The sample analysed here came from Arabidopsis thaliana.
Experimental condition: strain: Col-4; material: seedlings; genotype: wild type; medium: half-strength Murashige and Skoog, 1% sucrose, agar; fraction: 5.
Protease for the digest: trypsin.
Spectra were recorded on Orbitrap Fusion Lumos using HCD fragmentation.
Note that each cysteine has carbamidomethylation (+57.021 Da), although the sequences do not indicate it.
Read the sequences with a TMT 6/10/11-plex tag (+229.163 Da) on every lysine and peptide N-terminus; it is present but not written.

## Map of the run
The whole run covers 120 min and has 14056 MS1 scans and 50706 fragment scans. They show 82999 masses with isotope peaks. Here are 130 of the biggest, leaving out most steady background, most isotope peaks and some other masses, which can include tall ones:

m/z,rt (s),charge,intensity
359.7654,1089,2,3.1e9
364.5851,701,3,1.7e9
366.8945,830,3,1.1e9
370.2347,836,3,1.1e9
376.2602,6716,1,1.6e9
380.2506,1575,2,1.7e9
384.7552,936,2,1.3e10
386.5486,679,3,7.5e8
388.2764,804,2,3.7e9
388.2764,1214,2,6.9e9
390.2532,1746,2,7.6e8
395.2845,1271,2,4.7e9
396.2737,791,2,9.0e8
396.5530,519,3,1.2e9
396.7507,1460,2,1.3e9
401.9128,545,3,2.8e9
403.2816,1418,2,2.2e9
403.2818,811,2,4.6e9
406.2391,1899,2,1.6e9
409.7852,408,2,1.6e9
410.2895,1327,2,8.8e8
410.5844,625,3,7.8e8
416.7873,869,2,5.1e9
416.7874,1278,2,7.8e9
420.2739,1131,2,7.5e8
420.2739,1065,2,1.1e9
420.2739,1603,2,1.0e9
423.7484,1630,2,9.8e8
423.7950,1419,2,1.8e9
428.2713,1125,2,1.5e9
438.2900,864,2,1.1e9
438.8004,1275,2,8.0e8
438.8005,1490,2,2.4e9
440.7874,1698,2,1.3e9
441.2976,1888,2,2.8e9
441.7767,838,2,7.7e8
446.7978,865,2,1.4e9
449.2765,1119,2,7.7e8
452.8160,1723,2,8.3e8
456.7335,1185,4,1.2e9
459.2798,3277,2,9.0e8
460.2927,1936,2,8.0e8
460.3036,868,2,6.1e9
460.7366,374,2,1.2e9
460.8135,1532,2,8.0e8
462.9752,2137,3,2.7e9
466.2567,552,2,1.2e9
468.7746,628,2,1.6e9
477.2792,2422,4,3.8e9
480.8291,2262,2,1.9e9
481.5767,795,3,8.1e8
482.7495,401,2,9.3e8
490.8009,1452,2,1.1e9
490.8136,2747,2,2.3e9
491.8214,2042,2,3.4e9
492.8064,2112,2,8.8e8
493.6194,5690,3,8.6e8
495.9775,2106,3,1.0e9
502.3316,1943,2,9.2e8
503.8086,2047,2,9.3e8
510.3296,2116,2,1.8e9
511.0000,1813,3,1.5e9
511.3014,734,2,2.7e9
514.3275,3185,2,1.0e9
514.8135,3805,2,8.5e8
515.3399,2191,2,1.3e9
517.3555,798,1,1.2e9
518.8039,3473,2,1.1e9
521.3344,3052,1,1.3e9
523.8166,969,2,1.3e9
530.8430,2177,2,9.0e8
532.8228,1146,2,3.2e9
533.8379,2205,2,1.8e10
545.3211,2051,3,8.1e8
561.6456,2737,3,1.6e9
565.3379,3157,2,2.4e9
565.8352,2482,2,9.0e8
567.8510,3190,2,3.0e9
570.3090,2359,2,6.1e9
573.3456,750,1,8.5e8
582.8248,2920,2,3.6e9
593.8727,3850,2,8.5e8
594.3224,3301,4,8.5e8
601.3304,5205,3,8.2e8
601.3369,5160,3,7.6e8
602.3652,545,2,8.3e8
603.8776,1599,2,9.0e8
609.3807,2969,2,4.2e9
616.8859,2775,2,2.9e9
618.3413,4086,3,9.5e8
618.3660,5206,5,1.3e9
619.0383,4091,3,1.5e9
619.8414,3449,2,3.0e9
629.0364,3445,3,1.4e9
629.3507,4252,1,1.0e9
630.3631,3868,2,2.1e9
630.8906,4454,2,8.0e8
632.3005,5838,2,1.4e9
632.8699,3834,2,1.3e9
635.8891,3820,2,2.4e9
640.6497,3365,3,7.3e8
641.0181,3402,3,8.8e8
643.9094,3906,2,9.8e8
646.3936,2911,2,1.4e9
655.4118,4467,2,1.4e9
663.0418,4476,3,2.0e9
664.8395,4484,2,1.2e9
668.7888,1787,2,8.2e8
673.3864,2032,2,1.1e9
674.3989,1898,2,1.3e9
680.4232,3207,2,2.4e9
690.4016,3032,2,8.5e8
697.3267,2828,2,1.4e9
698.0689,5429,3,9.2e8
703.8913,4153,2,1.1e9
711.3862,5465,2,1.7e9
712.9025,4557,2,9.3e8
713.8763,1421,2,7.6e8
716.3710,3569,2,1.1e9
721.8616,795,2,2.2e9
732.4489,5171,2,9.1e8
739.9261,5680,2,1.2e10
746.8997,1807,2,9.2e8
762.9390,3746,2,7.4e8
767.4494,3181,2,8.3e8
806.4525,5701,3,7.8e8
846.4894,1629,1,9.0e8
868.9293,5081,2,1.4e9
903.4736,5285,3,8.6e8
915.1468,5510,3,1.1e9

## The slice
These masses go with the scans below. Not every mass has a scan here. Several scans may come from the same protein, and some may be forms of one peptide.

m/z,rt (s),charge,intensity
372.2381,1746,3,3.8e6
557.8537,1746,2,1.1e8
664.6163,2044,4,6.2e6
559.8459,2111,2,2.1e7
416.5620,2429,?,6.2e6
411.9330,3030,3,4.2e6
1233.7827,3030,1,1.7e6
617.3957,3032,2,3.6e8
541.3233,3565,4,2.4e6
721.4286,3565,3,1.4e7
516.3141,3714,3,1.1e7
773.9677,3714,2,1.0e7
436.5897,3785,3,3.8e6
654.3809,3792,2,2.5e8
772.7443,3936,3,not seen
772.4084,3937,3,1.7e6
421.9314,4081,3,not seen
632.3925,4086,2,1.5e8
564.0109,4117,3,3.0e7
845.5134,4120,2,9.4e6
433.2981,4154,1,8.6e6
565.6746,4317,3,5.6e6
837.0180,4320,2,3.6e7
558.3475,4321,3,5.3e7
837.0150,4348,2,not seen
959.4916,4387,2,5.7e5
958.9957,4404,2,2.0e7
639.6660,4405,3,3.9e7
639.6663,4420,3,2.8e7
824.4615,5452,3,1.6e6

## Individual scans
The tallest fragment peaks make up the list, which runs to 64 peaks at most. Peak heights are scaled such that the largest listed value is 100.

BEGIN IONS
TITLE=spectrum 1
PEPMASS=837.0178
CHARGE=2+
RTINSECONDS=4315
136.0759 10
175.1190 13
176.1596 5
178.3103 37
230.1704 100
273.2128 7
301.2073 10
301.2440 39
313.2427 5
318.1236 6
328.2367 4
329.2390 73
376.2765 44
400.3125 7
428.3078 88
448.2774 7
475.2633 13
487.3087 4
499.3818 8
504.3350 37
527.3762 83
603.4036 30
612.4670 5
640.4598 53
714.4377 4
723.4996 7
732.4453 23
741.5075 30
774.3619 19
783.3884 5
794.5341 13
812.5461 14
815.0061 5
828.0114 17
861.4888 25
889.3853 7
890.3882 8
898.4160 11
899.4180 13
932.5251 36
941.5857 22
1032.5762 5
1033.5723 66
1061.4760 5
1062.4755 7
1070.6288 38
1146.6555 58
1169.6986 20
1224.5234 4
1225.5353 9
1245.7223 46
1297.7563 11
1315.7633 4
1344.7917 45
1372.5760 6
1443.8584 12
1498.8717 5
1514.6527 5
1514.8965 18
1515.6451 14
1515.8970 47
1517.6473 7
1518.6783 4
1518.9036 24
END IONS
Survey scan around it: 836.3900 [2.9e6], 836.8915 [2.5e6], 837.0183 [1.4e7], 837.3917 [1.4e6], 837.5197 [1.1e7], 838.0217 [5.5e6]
ID: VVVLTAEEVQK [very strong, 99%]
Ion assignments: 230.17 intact tag; 301.24 a1; 329.24 b1; 376.28 y1; 400.31 a2; 428.31 b2; 487.31 y2-NH3; 499.38 a3; 504.34 y2; 527.38 b3; 603.40 y3; 612.47 a4; 640.46 b4; 714.44 y4-H2O; 723.50 b5-H2O; 732.45 y4; 741.51 b5; 794.53 b6-H2O; 812.55 b6; 828.01 precursor-H2O++; 861.49 y5; 932.53 y6; 941.59 b7; 1033.57 y7; 1070.63 b8; 1146.66 y8; 1169.70 b9; 1245.72 y9; 1297.76 b10; 1344.79 y10
Likely co-fragmented peptide: AFYGDDYYICR/2 at m/z 836.39, with 175.12 y1; 448.28 b2; 774.36 y5; 783.39 b5; 889.39 y6; 898.42 b6; 1061.48 b7

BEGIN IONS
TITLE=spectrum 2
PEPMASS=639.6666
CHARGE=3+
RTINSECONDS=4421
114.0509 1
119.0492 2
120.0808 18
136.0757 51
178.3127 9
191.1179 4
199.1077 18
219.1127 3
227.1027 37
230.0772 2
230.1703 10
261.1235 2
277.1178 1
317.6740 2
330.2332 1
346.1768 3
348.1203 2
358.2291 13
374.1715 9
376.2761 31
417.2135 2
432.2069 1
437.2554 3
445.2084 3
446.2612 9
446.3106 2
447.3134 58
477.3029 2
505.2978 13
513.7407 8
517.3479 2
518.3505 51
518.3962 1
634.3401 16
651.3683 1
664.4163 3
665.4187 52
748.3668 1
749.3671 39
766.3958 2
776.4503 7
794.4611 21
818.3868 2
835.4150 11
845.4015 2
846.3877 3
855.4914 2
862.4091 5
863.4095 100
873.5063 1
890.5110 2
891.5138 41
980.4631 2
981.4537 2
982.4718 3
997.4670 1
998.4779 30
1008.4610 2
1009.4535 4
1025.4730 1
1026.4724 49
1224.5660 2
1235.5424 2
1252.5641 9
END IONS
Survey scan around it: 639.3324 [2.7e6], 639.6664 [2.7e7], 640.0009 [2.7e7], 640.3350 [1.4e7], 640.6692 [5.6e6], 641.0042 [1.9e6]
ID: QFEDNYPEFAAK [very strong, 99%]
Ion assignments: 120.08 immonium F; 136.08 immonium Y; 191.12 internal FA-CO; 199.11 internal PE-CO; 219.11 internal FA; 227.10 internal PE; 230.08 internal DN; 230.17 intact tag; 261.12 internal YP; 277.12 internal FE; 330.23 a1; 358.23 b1; 374.17 internal PEF; 376.28 y1; 437.26 y6-H2O++; 445.21 internal PEFA; 446.26 y6++; 447.31 y2; 477.30 a2; 505.30 b2; 518.35 y3; 634.34 b3; 665.42 y4; 749.37 b4; 776.45 y5-H2O; 794.46 y5; 835.42 a5; 845.40 b5-H2O; 846.39 b5-NH3; 863.41 b5; 873.51 y6-H2O; 891.51 y6; 998.48 a6; 1008.46 b6-H2O; 1009.45 b6-NH3; 1026.47 b6; 1224.57 a8; 1235.54 b8-NH3; 1252.56 b8

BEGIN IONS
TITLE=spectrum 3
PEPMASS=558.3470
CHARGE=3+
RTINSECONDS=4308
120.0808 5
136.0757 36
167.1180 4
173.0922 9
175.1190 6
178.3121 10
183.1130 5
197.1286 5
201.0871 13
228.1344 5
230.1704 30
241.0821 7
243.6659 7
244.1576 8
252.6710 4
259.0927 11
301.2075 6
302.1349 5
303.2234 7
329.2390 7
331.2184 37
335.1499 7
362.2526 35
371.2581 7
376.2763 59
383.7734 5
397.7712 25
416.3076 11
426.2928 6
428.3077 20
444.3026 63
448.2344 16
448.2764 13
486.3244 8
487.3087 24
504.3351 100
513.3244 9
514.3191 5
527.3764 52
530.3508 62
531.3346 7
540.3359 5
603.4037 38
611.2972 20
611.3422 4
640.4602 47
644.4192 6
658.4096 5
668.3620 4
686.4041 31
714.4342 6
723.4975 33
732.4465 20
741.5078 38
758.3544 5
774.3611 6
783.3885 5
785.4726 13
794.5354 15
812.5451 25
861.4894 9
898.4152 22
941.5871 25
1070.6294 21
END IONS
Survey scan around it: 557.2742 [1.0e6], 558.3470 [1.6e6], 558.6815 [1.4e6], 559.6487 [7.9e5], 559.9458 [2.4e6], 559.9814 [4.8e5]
The same neutral mass as scan 1, at another charge and at about the same time. Shared peaks include scan 1's b6, b7, b8, y1, y2, y3, y4 and y5.
ID: VVVLTAEEVQK [very strong, 99%]
Ion assignments: 173.09 internal TA; 201.09 internal AE; 228.13 internal VQ; 230.17 intact tag; 241.08 internal EE-H2O; 244.16 y2-NH3++; 252.67 y2++; 259.09 internal EE; 302.13 internal TAE; 329.24 b1; 376.28 y1; 428.31 b2; 486.32 y2-H2O; 487.31 y2-NH3; 504.34 y2; 527.38 b3; 603.40 y3; 640.46 b4; 714.43 y4-H2O; 723.50 b5-H2O; 732.45 y4; 741.51 b5; 794.54 b6-H2O; 812.55 b6; 861.49 y5; 941.59 b7; 1070.63 b8

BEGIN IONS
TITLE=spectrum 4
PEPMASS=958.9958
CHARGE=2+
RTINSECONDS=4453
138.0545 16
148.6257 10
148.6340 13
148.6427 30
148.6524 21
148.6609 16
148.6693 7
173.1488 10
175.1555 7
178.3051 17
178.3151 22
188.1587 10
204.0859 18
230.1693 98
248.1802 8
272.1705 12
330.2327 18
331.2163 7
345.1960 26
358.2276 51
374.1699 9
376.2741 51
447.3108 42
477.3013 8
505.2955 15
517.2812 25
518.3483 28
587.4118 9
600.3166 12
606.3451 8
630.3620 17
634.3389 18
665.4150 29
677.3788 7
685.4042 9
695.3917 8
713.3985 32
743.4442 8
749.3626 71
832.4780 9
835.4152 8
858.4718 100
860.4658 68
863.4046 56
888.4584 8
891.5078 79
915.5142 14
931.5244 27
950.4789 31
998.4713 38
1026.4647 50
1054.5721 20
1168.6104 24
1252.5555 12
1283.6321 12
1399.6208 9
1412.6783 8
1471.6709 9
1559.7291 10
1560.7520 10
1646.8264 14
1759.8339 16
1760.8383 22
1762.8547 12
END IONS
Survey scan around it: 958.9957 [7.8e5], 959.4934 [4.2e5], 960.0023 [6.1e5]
The same neutral mass as scan 2, in a different charge state. Recurring here: that scan's b5, b6, b8, y1, y2, y3, y4 and y6.
ID: QFEDNYPEFAAK [very strong, 99%]
Ion assignments: 230.17 intact tag; 330.23 a1; 358.23 b1; 374.17 internal PEF; 376.27 y1; 447.31 y2; 477.30 a2; 505.30 b2; 518.35 y3; 606.35 a3; 634.34 b3; 665.42 y4; 749.36 b4; 835.42 a5; 863.40 b5; 891.51 y6; 950.48 precursor-NH3++; 998.47 a6; 1026.46 b6; 1054.57 y7; 1168.61 y8; 1252.56 b8; 1283.63 y9; 1399.62 b9; 1412.68 y10; 1559.73 y11

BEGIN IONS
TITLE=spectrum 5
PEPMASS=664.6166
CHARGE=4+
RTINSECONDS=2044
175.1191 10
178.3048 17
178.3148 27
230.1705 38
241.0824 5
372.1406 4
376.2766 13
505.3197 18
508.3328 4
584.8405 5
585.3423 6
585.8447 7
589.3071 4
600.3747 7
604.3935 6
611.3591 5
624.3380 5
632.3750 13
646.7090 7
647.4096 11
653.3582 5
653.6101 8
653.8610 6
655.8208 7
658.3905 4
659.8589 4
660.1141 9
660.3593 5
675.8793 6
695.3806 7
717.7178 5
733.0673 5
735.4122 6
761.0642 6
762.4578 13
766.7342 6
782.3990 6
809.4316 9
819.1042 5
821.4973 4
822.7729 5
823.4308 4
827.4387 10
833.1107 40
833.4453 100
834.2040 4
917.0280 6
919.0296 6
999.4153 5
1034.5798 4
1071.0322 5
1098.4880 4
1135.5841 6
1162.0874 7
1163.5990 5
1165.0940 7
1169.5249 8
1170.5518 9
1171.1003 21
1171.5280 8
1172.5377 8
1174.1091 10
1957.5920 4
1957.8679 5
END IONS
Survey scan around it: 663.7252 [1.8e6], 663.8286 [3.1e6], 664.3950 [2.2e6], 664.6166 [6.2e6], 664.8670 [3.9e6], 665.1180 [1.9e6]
ID: TEEETKEEEKTEEK [very strong, 99%]
Ion assignments: 230.17 intact tag; 376.28 y1; 505.32 y2; 589.31 b3; 611.36 y6++; 646.71 y10+++; 653.36 b7++; 653.86 b7++ 13C; 660.11 precursor-H2O++++; 660.36 precursor-NH3++++; 675.88 y7++; 717.72 b12+++; 735.41 y4; 782.40 b9++; 919.03 y9++

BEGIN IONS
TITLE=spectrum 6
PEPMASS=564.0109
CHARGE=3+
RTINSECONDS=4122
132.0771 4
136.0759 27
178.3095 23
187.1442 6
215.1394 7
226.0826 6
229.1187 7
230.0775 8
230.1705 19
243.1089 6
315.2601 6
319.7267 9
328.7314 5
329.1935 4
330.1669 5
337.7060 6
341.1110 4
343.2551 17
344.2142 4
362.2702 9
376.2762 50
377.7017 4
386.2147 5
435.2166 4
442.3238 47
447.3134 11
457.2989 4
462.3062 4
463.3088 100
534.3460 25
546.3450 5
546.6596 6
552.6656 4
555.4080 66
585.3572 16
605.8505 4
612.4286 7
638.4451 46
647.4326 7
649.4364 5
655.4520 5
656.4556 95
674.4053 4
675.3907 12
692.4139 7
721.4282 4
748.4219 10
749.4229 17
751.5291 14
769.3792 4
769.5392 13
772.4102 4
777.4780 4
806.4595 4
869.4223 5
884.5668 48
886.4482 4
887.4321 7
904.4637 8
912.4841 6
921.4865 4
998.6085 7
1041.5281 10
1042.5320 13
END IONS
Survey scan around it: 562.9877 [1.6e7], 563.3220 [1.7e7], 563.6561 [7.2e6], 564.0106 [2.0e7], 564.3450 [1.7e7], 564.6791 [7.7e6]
ID: IVITIDNQTSK [very strong, 99%]
Ion assignments: 187.14 internal IT-CO; 215.14 internal IT; 229.12 internal ID; 230.08 internal DN; 230.17 intact tag; 243.11 internal NQ; 315.26 a1; 330.17 internal TID; 337.71 y4-H2O++; 343.26 b1; 376.28 y1; 442.32 b2; 463.31 y2; 546.35 y3-H2O; 555.41 b3; 638.45 b4-H2O; 656.46 b4; 674.41 y4-H2O; 675.39 y4-NH3; 692.41 y4; 751.53 b5-H2O; 769.54 b5; 806.46 y5; 884.57 b6; 904.46 y6-NH3; 921.49 y6; 998.61 b7
Likely co-fragmented peptide: NLQYYEISAK/3 at m/z 562.99, with 447.31 y2; 457.30 b2; 534.35 y3; 585.36 b3; 647.43 y4; 748.42 b4

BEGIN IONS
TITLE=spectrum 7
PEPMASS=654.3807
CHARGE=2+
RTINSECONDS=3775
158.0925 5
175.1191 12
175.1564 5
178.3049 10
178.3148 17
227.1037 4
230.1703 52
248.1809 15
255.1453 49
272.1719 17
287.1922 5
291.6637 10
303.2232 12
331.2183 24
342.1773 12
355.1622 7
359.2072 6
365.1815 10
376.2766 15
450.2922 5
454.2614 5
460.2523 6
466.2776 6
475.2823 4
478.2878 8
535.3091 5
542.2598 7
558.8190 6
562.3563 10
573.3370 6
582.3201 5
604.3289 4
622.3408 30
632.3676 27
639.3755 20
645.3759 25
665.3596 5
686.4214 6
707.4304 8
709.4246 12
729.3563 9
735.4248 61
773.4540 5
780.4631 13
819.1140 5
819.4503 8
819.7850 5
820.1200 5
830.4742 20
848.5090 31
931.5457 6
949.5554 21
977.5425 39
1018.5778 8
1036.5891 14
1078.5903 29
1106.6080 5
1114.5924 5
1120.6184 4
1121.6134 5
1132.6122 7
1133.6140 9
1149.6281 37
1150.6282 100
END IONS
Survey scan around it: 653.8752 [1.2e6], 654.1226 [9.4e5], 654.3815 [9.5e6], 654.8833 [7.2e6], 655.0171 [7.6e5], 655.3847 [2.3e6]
ID: TFGSIITSPR [very strong, 99%]
Ion assignments: 158.09 y1-NH3; 175.12 y1; 230.17 intact tag; 255.15 y2-NH3; 272.17 y2; 303.22 a1; 331.22 b1; 342.18 y3-NH3; 359.21 y3; 450.29 a2; 460.25 y4; 478.29 b2; 535.31 b3; 573.34 y5; 604.33 b4-H2O; 622.34 b4; 645.38 precursor-H2O++; 686.42 y6; 707.43 a5; 735.42 b5; 773.45 y7; 830.47 y8; 848.51 b6; 931.55 b7-H2O; 949.56 b7; 977.54 y9; 1018.58 b8-H2O; 1036.59 b8
Likely co-fragmented peptide: SHQM[+15.9949]PEQVAFWK/3 at m/z 654.68, with 376.28 y1; 454.26 b2; 562.36 y2; 582.32 b3; 709.42 y3; 729.36 b4; 780.46 y4

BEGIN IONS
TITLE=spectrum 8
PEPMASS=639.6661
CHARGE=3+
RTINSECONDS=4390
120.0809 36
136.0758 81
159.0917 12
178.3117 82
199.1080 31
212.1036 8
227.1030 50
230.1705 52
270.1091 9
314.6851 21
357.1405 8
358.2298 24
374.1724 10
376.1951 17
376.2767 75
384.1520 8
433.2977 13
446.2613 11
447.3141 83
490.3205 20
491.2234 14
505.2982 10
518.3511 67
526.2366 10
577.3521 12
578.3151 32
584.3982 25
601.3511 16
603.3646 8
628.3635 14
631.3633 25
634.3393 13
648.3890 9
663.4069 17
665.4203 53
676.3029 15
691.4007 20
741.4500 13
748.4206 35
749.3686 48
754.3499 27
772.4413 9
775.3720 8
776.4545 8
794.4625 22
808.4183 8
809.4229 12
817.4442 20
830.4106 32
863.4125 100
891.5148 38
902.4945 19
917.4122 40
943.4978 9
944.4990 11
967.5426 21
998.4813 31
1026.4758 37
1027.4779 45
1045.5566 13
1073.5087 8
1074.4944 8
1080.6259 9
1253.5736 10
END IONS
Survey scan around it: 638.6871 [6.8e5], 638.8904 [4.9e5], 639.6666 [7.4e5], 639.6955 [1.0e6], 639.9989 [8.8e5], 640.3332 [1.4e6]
The same neutral mass as scan 4, in a different charge state. Recurring here: scan 4's b4, b5, b6, y1, y2, y3, y4 and y6.
ID: QFEDNYPEFAAK [very strong, 99%]
Ion assignments: 120.08 immonium F; 136.08 immonium Y; 199.11 internal PE-CO; 227.10 internal PE; 230.17 intact tag; 358.23 b1; 374.17 internal PEF; 376.28 y1; 446.26 y6++; 447.31 y2; 505.30 b2; 518.35 y3; 634.34 b3; 648.39 y4-NH3; 665.42 y4; 749.37 b4; 776.45 y5-H2O; 794.46 y5; 863.41 b5; 891.51 y6; 998.48 a6; 1026.48 b6; 1027.48 b6 13C

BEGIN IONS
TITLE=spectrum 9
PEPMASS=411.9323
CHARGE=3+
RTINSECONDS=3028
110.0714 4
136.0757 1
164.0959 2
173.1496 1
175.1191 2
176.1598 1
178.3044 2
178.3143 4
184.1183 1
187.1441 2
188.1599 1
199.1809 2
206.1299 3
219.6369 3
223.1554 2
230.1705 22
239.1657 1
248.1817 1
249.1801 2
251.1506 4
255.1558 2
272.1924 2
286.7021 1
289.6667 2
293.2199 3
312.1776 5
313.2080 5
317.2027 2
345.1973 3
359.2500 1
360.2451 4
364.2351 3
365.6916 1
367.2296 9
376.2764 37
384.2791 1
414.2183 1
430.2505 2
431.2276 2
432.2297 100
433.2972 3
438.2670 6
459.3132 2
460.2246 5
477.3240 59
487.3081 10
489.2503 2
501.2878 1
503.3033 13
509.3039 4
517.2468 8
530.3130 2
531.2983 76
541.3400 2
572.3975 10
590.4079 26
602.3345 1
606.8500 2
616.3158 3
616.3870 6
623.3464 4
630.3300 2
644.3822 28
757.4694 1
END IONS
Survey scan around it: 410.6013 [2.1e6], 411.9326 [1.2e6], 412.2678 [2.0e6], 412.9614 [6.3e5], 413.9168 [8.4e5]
ID: SDVILTK [very strong, 99%]
Ion assignments: 230.17 intact tag; 239.17 y2++; 286.70 y3-H2O++; 317.20 b1; 359.25 y1-NH3; 376.28 y1; 414.22 b2-H2O; 432.23 b2; 459.31 y2-H2O; 477.32 y2; 503.30 a3; 531.30 b3; 572.40 y3-H2O; 590.41 y3; 616.39 a4; 644.38 b4; 757.47 b5

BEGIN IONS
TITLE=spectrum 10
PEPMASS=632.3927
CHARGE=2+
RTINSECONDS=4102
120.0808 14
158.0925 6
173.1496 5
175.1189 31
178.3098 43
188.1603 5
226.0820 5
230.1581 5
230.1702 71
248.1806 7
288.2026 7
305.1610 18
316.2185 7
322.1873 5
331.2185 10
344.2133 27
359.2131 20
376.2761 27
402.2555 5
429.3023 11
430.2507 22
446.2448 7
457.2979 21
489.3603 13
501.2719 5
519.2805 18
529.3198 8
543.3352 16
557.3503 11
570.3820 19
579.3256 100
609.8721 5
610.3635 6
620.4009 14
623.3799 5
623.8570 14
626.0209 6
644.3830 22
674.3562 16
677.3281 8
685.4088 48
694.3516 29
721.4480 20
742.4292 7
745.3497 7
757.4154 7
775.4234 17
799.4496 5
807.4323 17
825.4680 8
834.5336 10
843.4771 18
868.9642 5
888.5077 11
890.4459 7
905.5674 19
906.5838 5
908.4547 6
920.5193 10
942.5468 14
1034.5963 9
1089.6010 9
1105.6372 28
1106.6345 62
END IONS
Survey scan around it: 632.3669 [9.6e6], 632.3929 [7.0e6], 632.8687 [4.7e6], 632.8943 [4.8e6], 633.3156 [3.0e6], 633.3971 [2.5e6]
ID: EALTMLK [very strong, 99%]
Ion assignments: 230.17 intact tag; 331.22 a1; 359.21 b1; 376.28 y1; 402.26 a2; 430.25 b2; 489.36 y2; 543.34 b3; 620.40 y3; 644.38 b4; 721.45 y4; 757.42 b5-H2O; 775.42 b5; 834.53 y5; 888.51 b6; 905.57 y6
Likely co-fragmented peptide: NILDGTVFR/2 at m/z 632.37, with 175.12 y1; 322.19 y2; 457.30 b2; 570.38 b3; 579.33 y5; 685.41 b4; 694.35 y6; 742.43 b5; 807.43 y7; 843.48 b6; 920.52 y8; 942.55 b7

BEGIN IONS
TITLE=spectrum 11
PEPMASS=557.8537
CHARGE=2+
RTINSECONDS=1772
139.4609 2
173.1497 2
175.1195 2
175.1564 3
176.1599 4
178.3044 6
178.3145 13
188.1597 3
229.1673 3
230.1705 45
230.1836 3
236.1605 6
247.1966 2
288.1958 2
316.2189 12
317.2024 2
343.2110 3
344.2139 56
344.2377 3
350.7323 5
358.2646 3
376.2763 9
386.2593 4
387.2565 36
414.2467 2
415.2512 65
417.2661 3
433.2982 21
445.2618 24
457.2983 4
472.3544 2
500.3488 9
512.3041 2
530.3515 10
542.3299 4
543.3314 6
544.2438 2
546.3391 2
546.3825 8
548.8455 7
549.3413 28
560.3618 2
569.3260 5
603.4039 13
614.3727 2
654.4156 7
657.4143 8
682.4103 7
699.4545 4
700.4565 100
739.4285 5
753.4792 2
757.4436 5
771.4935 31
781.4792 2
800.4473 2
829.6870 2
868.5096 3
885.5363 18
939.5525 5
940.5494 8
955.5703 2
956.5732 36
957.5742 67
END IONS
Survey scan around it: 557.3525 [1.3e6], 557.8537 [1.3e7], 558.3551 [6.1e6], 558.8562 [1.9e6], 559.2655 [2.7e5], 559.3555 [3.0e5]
ID: NAPGLGK [very strong, 99%]
Ion assignments: 230.17 intact tag; 316.22 a1; 344.21 b1; 350.73 y5++; 358.26 y1-H2O; 376.28 y1; 387.26 a2; 415.25 b2; 433.30 y2; 512.30 b3; 546.38 y3; 548.85 precursor-H2O++; 549.34 precursor-NH3++; 569.33 b4; 603.40 y4; 654.42 a5; 682.41 b5; 700.46 y5; 739.43 b6; 771.49 y6

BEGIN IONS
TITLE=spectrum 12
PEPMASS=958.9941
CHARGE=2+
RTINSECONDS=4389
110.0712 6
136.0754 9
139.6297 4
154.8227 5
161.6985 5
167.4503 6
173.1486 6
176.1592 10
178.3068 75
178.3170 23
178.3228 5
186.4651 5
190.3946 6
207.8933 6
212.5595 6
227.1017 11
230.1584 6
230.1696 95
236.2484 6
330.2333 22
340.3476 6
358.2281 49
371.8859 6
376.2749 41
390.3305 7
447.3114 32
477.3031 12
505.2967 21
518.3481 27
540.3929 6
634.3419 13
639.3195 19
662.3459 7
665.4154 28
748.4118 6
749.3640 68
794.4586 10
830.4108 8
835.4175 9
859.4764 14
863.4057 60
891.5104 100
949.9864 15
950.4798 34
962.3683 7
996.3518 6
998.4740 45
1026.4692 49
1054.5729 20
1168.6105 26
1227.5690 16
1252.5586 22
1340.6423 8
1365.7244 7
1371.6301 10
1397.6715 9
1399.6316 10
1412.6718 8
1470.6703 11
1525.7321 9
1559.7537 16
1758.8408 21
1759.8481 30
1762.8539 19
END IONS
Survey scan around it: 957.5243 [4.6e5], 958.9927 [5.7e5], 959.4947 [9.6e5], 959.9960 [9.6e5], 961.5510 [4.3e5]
The same neutral mass as scan 8, at another charge and at about the same time. The peaks in common include that scan's b5, b6, y1, y2, y3, y4, y5 and y6.
ID: QFEDNYPEFAAK [very strong, 99%]
Ion assignments: 136.08 immonium Y; 227.10 internal PE; 230.17 intact tag; 330.23 a1; 358.23 b1; 376.27 y1; 447.31 y2; 477.30 a2; 505.30 b2; 518.35 y3; 634.34 b3; 665.42 y4; 749.36 b4; 794.46 y5; 835.42 a5; 863.41 b5; 891.51 y6; 949.99 precursor-H2O++; 950.48 precursor-NH3++; 998.47 a6; 1026.47 b6; 1054.57 y7; 1168.61 y8; 1252.56 b8; 1371.63 a9; 1399.63 b9; 1412.67 y10; 1470.67 b10; 1559.75 y11

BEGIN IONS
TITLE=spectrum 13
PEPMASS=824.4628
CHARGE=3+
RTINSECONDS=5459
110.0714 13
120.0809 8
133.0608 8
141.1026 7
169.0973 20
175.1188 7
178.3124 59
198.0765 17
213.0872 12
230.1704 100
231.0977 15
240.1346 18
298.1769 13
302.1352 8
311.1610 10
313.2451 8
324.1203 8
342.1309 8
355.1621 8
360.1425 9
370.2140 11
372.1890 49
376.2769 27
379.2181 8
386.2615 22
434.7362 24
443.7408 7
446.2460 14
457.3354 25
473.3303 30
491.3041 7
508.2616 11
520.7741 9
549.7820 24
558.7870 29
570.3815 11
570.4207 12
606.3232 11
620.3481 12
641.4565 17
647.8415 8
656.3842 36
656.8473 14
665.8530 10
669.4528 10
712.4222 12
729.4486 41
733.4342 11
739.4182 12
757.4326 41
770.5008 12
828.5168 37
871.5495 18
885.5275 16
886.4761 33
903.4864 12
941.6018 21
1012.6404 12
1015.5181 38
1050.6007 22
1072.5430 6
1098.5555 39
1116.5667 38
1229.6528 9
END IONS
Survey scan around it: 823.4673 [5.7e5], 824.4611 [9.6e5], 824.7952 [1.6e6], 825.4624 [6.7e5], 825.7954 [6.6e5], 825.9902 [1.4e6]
ID: DTPLTEETITEAIVKPAAN [very strong, 99%]
Ion assignments: 133.06 y1; 230.17 intact tag; 240.13 internal PAA; 302.14 internal TEA; 342.13 internal TEE-H2O; 355.16 y4-NH3; 360.14 internal TEE; 372.19 y4; 446.25 b2; 570.42 internal IVK; 641.46 internal AIVK; 656.38 b4; 712.42 y5-NH3; 729.45 y5; 739.42 b5-H2O; 757.43 b5; 828.52 y6; 886.48 b6; 941.60 y7; 1012.64 y8; 1015.52 b7; 1050.60 b15++; 1098.56 b8-H2O; 1116.57 b8; 1229.65 b9

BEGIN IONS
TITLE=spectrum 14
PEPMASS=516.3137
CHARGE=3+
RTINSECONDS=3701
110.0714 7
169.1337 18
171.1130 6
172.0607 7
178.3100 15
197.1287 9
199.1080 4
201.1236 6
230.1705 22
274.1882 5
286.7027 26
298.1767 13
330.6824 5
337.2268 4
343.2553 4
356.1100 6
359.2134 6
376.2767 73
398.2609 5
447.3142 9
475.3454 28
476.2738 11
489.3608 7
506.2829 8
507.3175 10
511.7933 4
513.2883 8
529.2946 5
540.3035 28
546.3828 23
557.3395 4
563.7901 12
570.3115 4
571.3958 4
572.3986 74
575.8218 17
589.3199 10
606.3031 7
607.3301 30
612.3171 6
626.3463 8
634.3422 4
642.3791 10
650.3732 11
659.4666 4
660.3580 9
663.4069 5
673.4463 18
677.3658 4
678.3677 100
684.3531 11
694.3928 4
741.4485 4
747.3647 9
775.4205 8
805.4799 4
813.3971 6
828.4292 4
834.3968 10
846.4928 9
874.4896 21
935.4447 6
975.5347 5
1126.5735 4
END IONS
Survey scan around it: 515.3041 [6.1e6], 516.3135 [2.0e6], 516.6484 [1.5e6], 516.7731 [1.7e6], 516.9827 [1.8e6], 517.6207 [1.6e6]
ID: EFTAPVTPVK [very strong, 99%]
Ion assignments: 169.13 internal PV-CO; 171.11 internal TP-CO; 197.13 internal PV; 199.11 internal TP; 201.12 internal VT; 230.17 intact tag; 286.70 y3++; 298.18 internal PVT; 337.23 y4++; 359.21 b1; 376.28 y1; 475.35 y2; 506.28 b2; 572.40 y3; 589.32 b3-H2O; 607.33 b3; 650.37 a4; 660.36 b4-H2O; 673.45 y4; 678.37 b4; 775.42 b5; 846.49 a6; 874.49 b6; 975.53 b7

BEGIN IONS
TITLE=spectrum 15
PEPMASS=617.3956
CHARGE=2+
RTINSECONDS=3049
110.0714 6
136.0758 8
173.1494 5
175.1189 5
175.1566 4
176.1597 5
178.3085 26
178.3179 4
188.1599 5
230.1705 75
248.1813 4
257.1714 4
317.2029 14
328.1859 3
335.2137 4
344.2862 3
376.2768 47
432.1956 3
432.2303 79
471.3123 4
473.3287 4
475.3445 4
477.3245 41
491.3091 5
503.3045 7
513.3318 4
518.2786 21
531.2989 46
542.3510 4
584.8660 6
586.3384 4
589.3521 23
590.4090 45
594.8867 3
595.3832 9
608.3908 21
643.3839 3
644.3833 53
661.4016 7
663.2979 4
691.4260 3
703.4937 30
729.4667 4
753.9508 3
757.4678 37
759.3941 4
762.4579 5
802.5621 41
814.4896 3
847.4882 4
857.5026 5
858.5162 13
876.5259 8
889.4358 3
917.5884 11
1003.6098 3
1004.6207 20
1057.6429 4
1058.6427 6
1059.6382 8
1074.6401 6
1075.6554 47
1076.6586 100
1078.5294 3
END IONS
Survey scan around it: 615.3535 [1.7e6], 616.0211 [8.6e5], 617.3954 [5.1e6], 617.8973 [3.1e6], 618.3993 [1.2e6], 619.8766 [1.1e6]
Same neutral mass as scan 9, at another charge and at about the same time. The peaks in common include scan 9's b1, b2, b3, b4, b5, y1, y2 and y3.
ID: SDVILTK [very strong, 99%]
Ion assignments: 230.17 intact tag; 317.20 b1; 328.19 internal DVI; 376.28 y1; 432.23 b2; 477.32 y2; 503.30 a3; 531.30 b3; 590.41 y3; 608.39 precursor-H2O++; 644.38 b4; 703.49 y4; 757.47 b5; 802.56 y5; 858.52 b6; 917.59 y6

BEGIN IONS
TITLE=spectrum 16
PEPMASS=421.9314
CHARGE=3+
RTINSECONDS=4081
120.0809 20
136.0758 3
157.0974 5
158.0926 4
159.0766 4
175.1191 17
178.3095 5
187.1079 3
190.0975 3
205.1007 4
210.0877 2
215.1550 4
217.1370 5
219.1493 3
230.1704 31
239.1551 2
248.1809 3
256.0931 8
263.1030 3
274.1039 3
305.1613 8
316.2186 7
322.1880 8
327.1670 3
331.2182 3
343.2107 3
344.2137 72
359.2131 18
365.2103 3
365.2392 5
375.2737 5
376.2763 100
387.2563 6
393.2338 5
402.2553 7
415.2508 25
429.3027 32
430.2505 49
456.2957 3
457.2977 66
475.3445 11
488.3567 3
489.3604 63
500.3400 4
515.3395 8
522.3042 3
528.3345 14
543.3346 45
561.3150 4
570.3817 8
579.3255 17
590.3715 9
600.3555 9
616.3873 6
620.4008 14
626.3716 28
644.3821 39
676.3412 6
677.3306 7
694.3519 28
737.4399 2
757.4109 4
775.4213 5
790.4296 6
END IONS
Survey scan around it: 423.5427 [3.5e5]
The same neutral mass as scan 10, in a different charge state and at about the same time. The peaks in common include scan 10's b1, b2, b3, b4, b5, y1, y2 and y3.
ID: EALTMLK [very strong, 99%]
Ion assignments: 230.17 intact tag; 331.22 a1; 359.21 b1; 376.28 y1; 402.26 a2; 430.25 b2; 489.36 y2; 515.34 a3; 543.33 b3; 616.39 a4; 620.40 y3; 626.37 b4-H2O; 644.38 b4; 757.41 b5-H2O; 775.42 b5

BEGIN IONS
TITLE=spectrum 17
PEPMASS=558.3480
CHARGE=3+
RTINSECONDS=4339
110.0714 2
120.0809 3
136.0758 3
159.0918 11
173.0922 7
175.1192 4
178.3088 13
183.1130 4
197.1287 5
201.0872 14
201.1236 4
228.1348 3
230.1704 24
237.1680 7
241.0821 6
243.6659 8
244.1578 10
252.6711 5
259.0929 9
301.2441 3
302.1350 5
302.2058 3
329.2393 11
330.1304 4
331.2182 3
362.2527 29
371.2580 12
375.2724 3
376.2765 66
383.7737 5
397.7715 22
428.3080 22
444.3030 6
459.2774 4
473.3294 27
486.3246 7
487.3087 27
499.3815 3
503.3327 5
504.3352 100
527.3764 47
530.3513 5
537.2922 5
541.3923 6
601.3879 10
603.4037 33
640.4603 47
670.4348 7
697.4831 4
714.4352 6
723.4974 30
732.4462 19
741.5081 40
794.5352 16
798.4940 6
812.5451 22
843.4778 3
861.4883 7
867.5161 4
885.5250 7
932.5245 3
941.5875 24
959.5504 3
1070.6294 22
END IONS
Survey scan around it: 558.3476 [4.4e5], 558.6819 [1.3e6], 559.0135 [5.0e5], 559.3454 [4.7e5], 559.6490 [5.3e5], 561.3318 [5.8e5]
Same neutral mass as scan 1, in a different charge state and at about the same time. The peaks in common include scan 1's b7, b8, y1, y2, y3, y4, y5 and y6.
ID: VVVLTAEEVQK [very strong, 99%]
Ion assignments: 173.09 internal TA; 201.09 internal AE; 228.13 internal VQ; 230.17 intact tag; 241.08 internal EE-H2O; 244.16 y2-NH3++; 252.67 y2++; 259.09 internal EE; 301.24 a1; 302.14 internal TAE; 302.21 y3++; 329.24 b1; 330.13 internal AEE; 376.28 y1; 428.31 b2; 486.32 y2-H2O; 487.31 y2-NH3; 499.38 a3; 504.34 y2; 527.38 b3; 603.40 y3; 640.46 b4; 714.44 y4-H2O; 723.50 b5-H2O; 732.45 y4; 741.51 b5; 794.54 b6-H2O; 812.55 b6; 843.48 y5-H2O; 861.49 y5; 932.52 y6; 941.59 b7; 1070.63 b8

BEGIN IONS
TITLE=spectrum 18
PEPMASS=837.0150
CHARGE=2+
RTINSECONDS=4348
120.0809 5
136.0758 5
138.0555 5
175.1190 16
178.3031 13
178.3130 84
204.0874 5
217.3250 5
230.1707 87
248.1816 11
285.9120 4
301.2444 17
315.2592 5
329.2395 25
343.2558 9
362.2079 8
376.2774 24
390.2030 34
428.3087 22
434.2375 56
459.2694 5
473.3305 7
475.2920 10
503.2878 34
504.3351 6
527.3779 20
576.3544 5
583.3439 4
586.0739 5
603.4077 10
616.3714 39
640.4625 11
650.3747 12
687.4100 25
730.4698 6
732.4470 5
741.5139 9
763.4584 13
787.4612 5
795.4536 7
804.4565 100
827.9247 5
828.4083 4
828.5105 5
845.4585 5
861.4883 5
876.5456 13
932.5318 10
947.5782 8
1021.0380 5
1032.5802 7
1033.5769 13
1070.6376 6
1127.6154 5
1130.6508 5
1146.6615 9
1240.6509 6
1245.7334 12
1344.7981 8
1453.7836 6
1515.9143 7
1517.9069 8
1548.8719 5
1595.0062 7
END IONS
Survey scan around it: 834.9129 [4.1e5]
Same neutral mass as scan 3, in a different charge state. The peaks in common include that scan's b4, b5, b8, y1, y2, y3, y4 and y5.
ID: VVVLTAEEVQK [very strong, 99%]
Ion assignments: 230.17 intact tag; 301.24 a1; 329.24 b1; 376.28 y1; 428.31 b2; 504.34 y2; 527.38 b3; 603.41 y3; 640.46 b4; 732.45 y4; 741.51 b5; 828.51 precursor-NH3++; 861.49 y5; 932.53 y6; 1033.58 y7; 1070.64 b8; 1146.66 y8; 1245.73 y9; 1344.80 y10

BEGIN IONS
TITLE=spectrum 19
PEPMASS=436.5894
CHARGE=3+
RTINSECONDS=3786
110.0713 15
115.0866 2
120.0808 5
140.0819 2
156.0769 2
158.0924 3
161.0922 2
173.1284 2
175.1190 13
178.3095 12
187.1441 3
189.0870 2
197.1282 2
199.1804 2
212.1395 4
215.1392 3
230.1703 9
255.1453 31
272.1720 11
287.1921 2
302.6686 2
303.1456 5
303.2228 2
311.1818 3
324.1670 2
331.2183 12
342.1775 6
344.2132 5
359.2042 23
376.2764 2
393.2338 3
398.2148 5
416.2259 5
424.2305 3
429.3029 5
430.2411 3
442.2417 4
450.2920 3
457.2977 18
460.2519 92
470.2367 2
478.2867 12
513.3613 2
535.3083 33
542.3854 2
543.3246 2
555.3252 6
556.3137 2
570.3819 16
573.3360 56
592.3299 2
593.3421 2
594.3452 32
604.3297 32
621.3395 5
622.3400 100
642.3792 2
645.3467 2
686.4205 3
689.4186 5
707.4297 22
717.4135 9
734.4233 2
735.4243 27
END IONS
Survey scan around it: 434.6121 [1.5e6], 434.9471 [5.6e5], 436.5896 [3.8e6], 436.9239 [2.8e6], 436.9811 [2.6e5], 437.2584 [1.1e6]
Same neutral mass as scan 7, at another charge and at about the same time. The peaks in common include that scan's b4, b5, y1, y2, y3, y4, y5 and y6.
ID: TFGSIITSPR [very strong, 99%]
Ion assignments: 120.08 immonium F; 158.09 y1-NH3; 161.09 internal TS-CO; 175.12 y1; 187.14 internal IT-CO; 189.09 internal TS; 197.13 internal IT-H2O; 215.14 internal IT; 230.17 intact tag; 255.15 y2-NH3; 272.17 y2; 303.22 a1; 331.22 b1; 342.18 y3-NH3; 359.20 y3; 442.24 y4-H2O; 450.29 a2; 460.25 y4; 478.29 b2; 535.31 b3; 555.33 y5-H2O; 556.31 y5-NH3; 573.34 y5; 594.35 a4; 604.33 b4-H2O; 622.34 b4; 686.42 y6; 707.43 a5; 717.41 b5-H2O; 735.42 b5

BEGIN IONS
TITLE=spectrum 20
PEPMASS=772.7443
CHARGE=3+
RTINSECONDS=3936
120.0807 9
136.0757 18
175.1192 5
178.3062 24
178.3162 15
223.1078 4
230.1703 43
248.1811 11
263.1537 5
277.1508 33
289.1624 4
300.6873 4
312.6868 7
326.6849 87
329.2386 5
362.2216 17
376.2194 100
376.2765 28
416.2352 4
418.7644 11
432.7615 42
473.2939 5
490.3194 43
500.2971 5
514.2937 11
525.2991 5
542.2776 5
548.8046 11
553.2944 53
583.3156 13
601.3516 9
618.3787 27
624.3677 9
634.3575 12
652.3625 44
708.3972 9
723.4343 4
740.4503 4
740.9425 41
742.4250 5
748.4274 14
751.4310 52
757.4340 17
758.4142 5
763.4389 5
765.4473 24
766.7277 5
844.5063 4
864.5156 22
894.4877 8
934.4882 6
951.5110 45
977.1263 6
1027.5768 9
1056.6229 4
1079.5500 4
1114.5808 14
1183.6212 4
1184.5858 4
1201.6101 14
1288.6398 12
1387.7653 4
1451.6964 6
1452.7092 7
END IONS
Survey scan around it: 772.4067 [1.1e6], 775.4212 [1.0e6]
ID: EGHVVIYSSYGEFQNK isolated at M+1 [very strong, 99%]
Ion assignments: 120.08 immonium F; 136.08 immonium Y; 230.17 intact tag; 277.15 b3++; 326.68 b4++; 376.22 b5++; 376.28 y1; 416.24 b2; 432.76 b6++; 473.29 y2-NH3; 490.32 y2; 514.29 b7++; 525.30 a3; 548.80 b8-H2O++; 553.29 b3; 601.35 y3-NH3; 618.38 y3; 624.37 a4; 634.36 b4-H2O; 652.36 b4; 723.43 a5; 748.43 y4-NH3; 751.43 b5; 765.45 y4; 766.73 precursor-NH3+++; 864.52 b6; 894.49 y5; 934.49 y6-NH3; 951.51 y6; 1027.58 b7; 1114.58 y7; 1184.59 y8-NH3; 1201.61 y8; 1288.64 y9; 1451.70 y10; 1452.71 y10 13C

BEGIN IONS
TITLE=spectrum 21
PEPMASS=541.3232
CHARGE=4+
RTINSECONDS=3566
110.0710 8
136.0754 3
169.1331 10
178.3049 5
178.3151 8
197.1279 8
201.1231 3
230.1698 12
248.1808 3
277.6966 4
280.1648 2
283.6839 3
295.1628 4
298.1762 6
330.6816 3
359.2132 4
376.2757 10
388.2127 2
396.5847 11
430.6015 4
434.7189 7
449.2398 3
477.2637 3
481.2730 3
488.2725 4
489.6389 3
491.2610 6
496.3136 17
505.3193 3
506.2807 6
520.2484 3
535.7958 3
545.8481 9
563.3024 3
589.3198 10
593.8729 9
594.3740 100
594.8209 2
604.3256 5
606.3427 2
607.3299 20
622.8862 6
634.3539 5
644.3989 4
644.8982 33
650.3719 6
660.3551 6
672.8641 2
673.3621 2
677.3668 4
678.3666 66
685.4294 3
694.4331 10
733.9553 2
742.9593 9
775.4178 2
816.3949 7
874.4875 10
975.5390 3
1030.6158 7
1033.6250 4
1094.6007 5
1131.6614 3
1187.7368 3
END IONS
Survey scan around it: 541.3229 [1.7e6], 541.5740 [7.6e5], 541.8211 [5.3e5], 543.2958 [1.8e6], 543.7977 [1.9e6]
Relative to scan 14, the neutral mass is about 615.34 Da heavier. Shared peaks include that scan's b1, b2, b3, b4, b5, b6, b7 and y1. Moved by the same mass, divided by the ion's charge: that scan's y3 to 1187.74 (y6 here), y3++ to 594.37 (y6++ here), y4++ to 644.90 (y7++ here).
ID: EFTAPVTPVKEEK [very strong, 99%]
Ion assignments: 169.13 internal PV-CO; 197.13 internal PV; 201.12 internal VT; 230.17 intact tag; 280.16 internal PVT-H2O; 298.18 internal PVT; 359.21 b1; 376.28 y1; 396.58 y6+++; 488.27 b2-H2O; 496.31 y4++; 505.32 y2; 506.28 b2; 545.85 y5++; 589.32 b3-H2O; 594.37 y6++; 607.33 b3; 644.90 y7++; 650.37 a4; 660.36 b4-H2O; 678.37 b4; 685.43 y8-H2O++; 694.43 y8++; 733.96 y9-H2O++; 742.96 y9++; 775.42 b5; 874.49 b6; 975.54 b7; 1187.74 y6

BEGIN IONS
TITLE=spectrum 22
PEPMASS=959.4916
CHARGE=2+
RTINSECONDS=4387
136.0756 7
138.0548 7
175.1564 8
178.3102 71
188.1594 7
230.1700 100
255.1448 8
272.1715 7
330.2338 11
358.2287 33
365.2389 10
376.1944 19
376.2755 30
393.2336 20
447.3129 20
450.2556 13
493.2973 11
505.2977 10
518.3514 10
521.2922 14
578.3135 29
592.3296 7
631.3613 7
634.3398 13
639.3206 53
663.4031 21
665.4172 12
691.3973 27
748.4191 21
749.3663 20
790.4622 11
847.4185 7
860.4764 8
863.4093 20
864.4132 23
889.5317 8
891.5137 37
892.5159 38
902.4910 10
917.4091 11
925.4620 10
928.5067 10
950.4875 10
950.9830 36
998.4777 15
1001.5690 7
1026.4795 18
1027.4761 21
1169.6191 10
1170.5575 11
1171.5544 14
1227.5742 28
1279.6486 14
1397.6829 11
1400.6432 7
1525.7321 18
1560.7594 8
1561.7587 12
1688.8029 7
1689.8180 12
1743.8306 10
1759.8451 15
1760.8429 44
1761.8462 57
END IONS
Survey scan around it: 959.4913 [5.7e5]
ID: QFEDNYPEFAAK isolated at M+1 [strong, 90%]
Ion assignments: 136.08 immonium Y; 230.17 intact tag; 330.23 a1; 358.23 b1; 376.28 y1; 447.31 y2; 505.30 b2; 518.35 y3; 634.34 b3; 665.42 y4; 749.37 b4; 863.41 b5; 864.41 b5 13C; 891.51 y6; 892.52 y6 13C; 950.49 precursor-NH3++; 950.98 precursor-NH3++ 13C; 998.48 a6; 1026.48 b6; 1027.48 b6 13C

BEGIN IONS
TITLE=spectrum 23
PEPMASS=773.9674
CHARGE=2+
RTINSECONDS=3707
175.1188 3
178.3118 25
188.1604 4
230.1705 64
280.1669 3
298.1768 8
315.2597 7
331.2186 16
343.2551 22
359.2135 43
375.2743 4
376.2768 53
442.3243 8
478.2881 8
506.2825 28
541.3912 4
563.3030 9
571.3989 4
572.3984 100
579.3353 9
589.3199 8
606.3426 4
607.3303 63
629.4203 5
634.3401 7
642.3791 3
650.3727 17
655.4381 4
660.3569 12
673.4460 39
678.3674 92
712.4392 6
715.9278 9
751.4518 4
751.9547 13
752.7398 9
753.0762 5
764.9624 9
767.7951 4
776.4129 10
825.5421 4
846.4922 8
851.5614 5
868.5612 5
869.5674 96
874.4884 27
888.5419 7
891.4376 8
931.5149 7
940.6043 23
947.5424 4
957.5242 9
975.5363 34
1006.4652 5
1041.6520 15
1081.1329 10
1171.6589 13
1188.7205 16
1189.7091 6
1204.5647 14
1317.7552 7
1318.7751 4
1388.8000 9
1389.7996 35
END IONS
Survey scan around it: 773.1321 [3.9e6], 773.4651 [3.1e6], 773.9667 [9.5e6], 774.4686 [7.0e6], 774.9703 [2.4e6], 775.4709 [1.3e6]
Same neutral mass as scan 14, at another charge and at about the same time. Shared peaks include scan 14's b2, b3, b4, b6, b7, y1, y3 and y4.
ID: EFTAPVTPVK [very strong, 99%]
Ion assignments: 230.17 intact tag; 280.17 internal PVT-H2O; 298.18 internal PVT; 331.22 a1; 359.21 b1; 376.28 y1; 478.29 a2; 506.28 b2; 572.40 y3; 579.34 a3; 589.32 b3-H2O; 607.33 b3; 650.37 a4; 655.44 y4-H2O; 660.36 b4-H2O; 673.45 y4; 678.37 b4; 764.96 precursor-H2O++; 846.49 a6; 851.56 y6-H2O; 869.57 y6; 874.49 b6; 940.60 y7; 947.54 a7; 957.52 b7-H2O; 975.54 b7; 1041.65 y8; 1171.66 b9; 1188.72 y9
Likely co-fragmented peptide: LPTDDGLTAQMR/2 at m/z 773.91, with 175.12 y1; 776.41 y7; 891.44 y8; 1006.47 y9; 1204.56 y11

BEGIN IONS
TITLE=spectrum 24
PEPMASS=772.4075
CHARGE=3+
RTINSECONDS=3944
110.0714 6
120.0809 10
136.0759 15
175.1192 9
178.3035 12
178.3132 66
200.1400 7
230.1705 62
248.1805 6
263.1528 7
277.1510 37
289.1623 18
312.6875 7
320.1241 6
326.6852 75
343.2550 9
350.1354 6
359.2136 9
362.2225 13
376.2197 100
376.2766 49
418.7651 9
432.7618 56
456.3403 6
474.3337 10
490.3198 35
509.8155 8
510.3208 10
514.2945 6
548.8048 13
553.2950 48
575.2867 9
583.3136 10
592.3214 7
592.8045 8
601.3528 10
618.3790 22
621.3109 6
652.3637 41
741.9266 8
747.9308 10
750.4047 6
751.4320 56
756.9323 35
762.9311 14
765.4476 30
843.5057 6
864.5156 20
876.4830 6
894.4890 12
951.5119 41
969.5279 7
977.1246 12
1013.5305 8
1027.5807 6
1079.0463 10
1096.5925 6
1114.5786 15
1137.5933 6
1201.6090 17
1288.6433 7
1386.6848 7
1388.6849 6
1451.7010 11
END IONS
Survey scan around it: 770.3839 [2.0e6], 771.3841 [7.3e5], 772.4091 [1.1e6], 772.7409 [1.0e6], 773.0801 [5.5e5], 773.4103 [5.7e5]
ID: EGHVVIYSSYGEFQNK [very strong, 99%]
Ion assignments: 110.07 immonium H; 120.08 immonium F; 136.08 immonium Y; 230.17 intact tag; 277.15 b3++; 326.69 b4++; 350.14 internal YGE; 359.21 b1; 376.22 b5++; 376.28 y1; 432.76 b6++; 490.32 y2; 514.29 b7++; 548.80 b8-H2O++; 553.30 b3; 592.32 b9-H2O++; 601.35 y3-NH3; 618.38 y3; 652.36 b4; 751.43 b5; 765.45 y4; 864.52 b6; 876.48 y5-H2O; 894.49 y5; 951.51 y6; 1027.58 b7; 1096.59 b8-H2O; 1114.58 y7; 1201.61 y8; 1288.64 y9; 1451.70 y10

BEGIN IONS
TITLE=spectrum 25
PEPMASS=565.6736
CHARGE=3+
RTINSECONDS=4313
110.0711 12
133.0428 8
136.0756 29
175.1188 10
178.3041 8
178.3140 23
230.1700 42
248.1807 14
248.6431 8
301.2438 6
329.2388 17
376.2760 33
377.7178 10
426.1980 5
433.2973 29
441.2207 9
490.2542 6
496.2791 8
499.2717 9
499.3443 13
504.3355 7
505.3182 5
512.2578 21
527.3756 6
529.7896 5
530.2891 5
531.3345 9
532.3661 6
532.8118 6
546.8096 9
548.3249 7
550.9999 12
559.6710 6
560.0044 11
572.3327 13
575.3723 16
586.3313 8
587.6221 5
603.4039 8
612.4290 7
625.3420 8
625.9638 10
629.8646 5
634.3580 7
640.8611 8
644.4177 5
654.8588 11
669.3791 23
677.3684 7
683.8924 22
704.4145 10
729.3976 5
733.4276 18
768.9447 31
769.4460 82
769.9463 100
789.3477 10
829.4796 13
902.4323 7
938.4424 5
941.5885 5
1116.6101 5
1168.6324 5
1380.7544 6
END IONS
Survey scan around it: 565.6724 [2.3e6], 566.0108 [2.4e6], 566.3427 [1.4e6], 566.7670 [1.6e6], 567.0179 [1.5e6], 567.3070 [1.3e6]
Relative to scan 17, the neutral mass is about 21.98 Da heavier. Shared peaks include that scan's b1, b3, b7, y1, y2 and y3.
ID: VVVLTAEEVQK and a sodium ion in place of a proton (+21.982 Da), position not fixed by the fragments [strong, 90%]
Ion assignments: 230.17 intact tag; 301.24 a1; 329.24 b1; 376.28 y1; 377.72 y4++; 504.34 y2; 527.38 b3; 559.67 precursor-H2O+++; 560.00 precursor-NH3+++; 603.40 y3; 634.36 y9++; 683.89 y10++; 941.59 b7; 1168.63 y8

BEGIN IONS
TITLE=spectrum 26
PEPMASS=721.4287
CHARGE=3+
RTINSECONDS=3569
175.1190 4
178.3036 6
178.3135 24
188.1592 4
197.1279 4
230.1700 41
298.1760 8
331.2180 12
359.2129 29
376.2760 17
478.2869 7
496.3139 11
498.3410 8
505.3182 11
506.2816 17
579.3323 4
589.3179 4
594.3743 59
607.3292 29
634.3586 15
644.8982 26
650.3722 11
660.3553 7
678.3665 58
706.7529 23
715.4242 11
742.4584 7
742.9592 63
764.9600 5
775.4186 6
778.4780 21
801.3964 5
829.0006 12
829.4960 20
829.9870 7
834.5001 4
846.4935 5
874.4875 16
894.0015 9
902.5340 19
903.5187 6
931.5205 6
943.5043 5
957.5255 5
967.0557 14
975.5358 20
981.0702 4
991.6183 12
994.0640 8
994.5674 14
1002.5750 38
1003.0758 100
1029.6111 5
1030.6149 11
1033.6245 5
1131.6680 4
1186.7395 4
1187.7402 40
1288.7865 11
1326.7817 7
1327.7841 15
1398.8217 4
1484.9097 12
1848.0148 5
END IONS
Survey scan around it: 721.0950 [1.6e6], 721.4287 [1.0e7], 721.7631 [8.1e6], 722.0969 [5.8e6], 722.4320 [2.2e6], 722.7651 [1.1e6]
The same neutral mass as scan 21, in a different charge state and at about the same time. Recurring here: scan 21's b7, y1, y2, y4++, y6, y6++, y7++ and y9++.
ID: EFTAPVTPVKEEK [very strong, 99%]
Ion assignments: 197.13 internal PV; 230.17 intact tag; 298.18 internal PVT; 331.22 a1; 359.21 b1; 376.28 y1; 478.29 a2; 496.31 y4++; 505.32 y2; 506.28 b2; 579.33 a3; 589.32 b3-H2O; 594.37 y6++; 607.33 b3; 634.36 y3; 644.90 y7++; 650.37 a4; 660.36 b4-H2O; 678.37 b4; 715.42 precursor-H2O+++; 742.96 y9++; 764.96 b10++; 775.42 b5; 778.48 y10++; 829.00 y11++; 829.50 y11++ 13C; 846.49 a6; 874.49 b6; 894.00 b12++; 902.53 y12++; 957.53 b7-H2O; 975.54 b7; 991.62 y4; 1187.74 y6; 1288.79 y7; 1484.91 y9

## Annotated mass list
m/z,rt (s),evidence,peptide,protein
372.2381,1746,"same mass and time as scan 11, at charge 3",NAPGLGK,PATL1
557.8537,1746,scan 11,NAPGLGK,PATL1
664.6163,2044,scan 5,TEEETKEEEKTEEK,PATL1
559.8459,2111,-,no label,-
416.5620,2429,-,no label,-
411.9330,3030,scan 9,SDVILTK,PATL1
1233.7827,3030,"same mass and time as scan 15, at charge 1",SDVILTK,PATL1
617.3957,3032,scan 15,SDVILTK,PATL1
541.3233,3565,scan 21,EFTAPVTPVKEEK,PATL1
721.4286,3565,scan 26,EFTAPVTPVKEEK,PATL1
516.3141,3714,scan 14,EFTAPVTPVK,PATL1
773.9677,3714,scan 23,EFTAPVTPVK,PATL1
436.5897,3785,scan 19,TFGSIITSPR,PATL1 (or a close relative)
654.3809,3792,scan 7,TFGSIITSPR,PATL1 (or a close relative)
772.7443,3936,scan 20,EGHVVIYSSYGEFQNK isolated at M+1,PATL1
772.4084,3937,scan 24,EGHVVIYSSYGEFQNK,PATL1
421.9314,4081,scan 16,EALTMLK,PATL1
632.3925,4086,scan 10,EALTMLK,PATL1
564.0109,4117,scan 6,IVITIDNQTSK,PATL1
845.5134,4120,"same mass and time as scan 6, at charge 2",IVITIDNQTSK,PATL1
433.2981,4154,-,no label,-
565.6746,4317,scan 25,VVVLTAEEVQK + a sodium ion in place of a proton (+21.982 Da) (site open),PATL1
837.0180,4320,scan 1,VVVLTAEEVQK,PATL1
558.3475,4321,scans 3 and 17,VVVLTAEEVQK,PATL1
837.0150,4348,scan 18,VVVLTAEEVQK,PATL1
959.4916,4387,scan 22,QFEDNYPEFAAK isolated at M+1,PATL1
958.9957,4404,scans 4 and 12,QFEDNYPEFAAK,PATL1
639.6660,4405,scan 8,QFEDNYPEFAAK,PATL1
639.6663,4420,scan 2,QFEDNYPEFAAK,PATL1
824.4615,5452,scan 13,DTPLTEETITEAIVKPAAN,PATL1

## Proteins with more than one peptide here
- Scans 1, 2, 3, 4, 5, 6, 7, 8, 9, 10, 11, 12, 13, 14, 15, 16, 17, 18, 19, 20, 21, 22, 23, 24, 25 and 26: 12 peptides of Patellin-1 (PATL1, Q56WK6). These scans cover residues 84-94, 112-124, 130-143, 255-261, 272-278, 314-329, 375-381, 394-405, 421-430, 466-484 and 552-562 of its 573 residues. 1 of the peptides could also come from a close relative.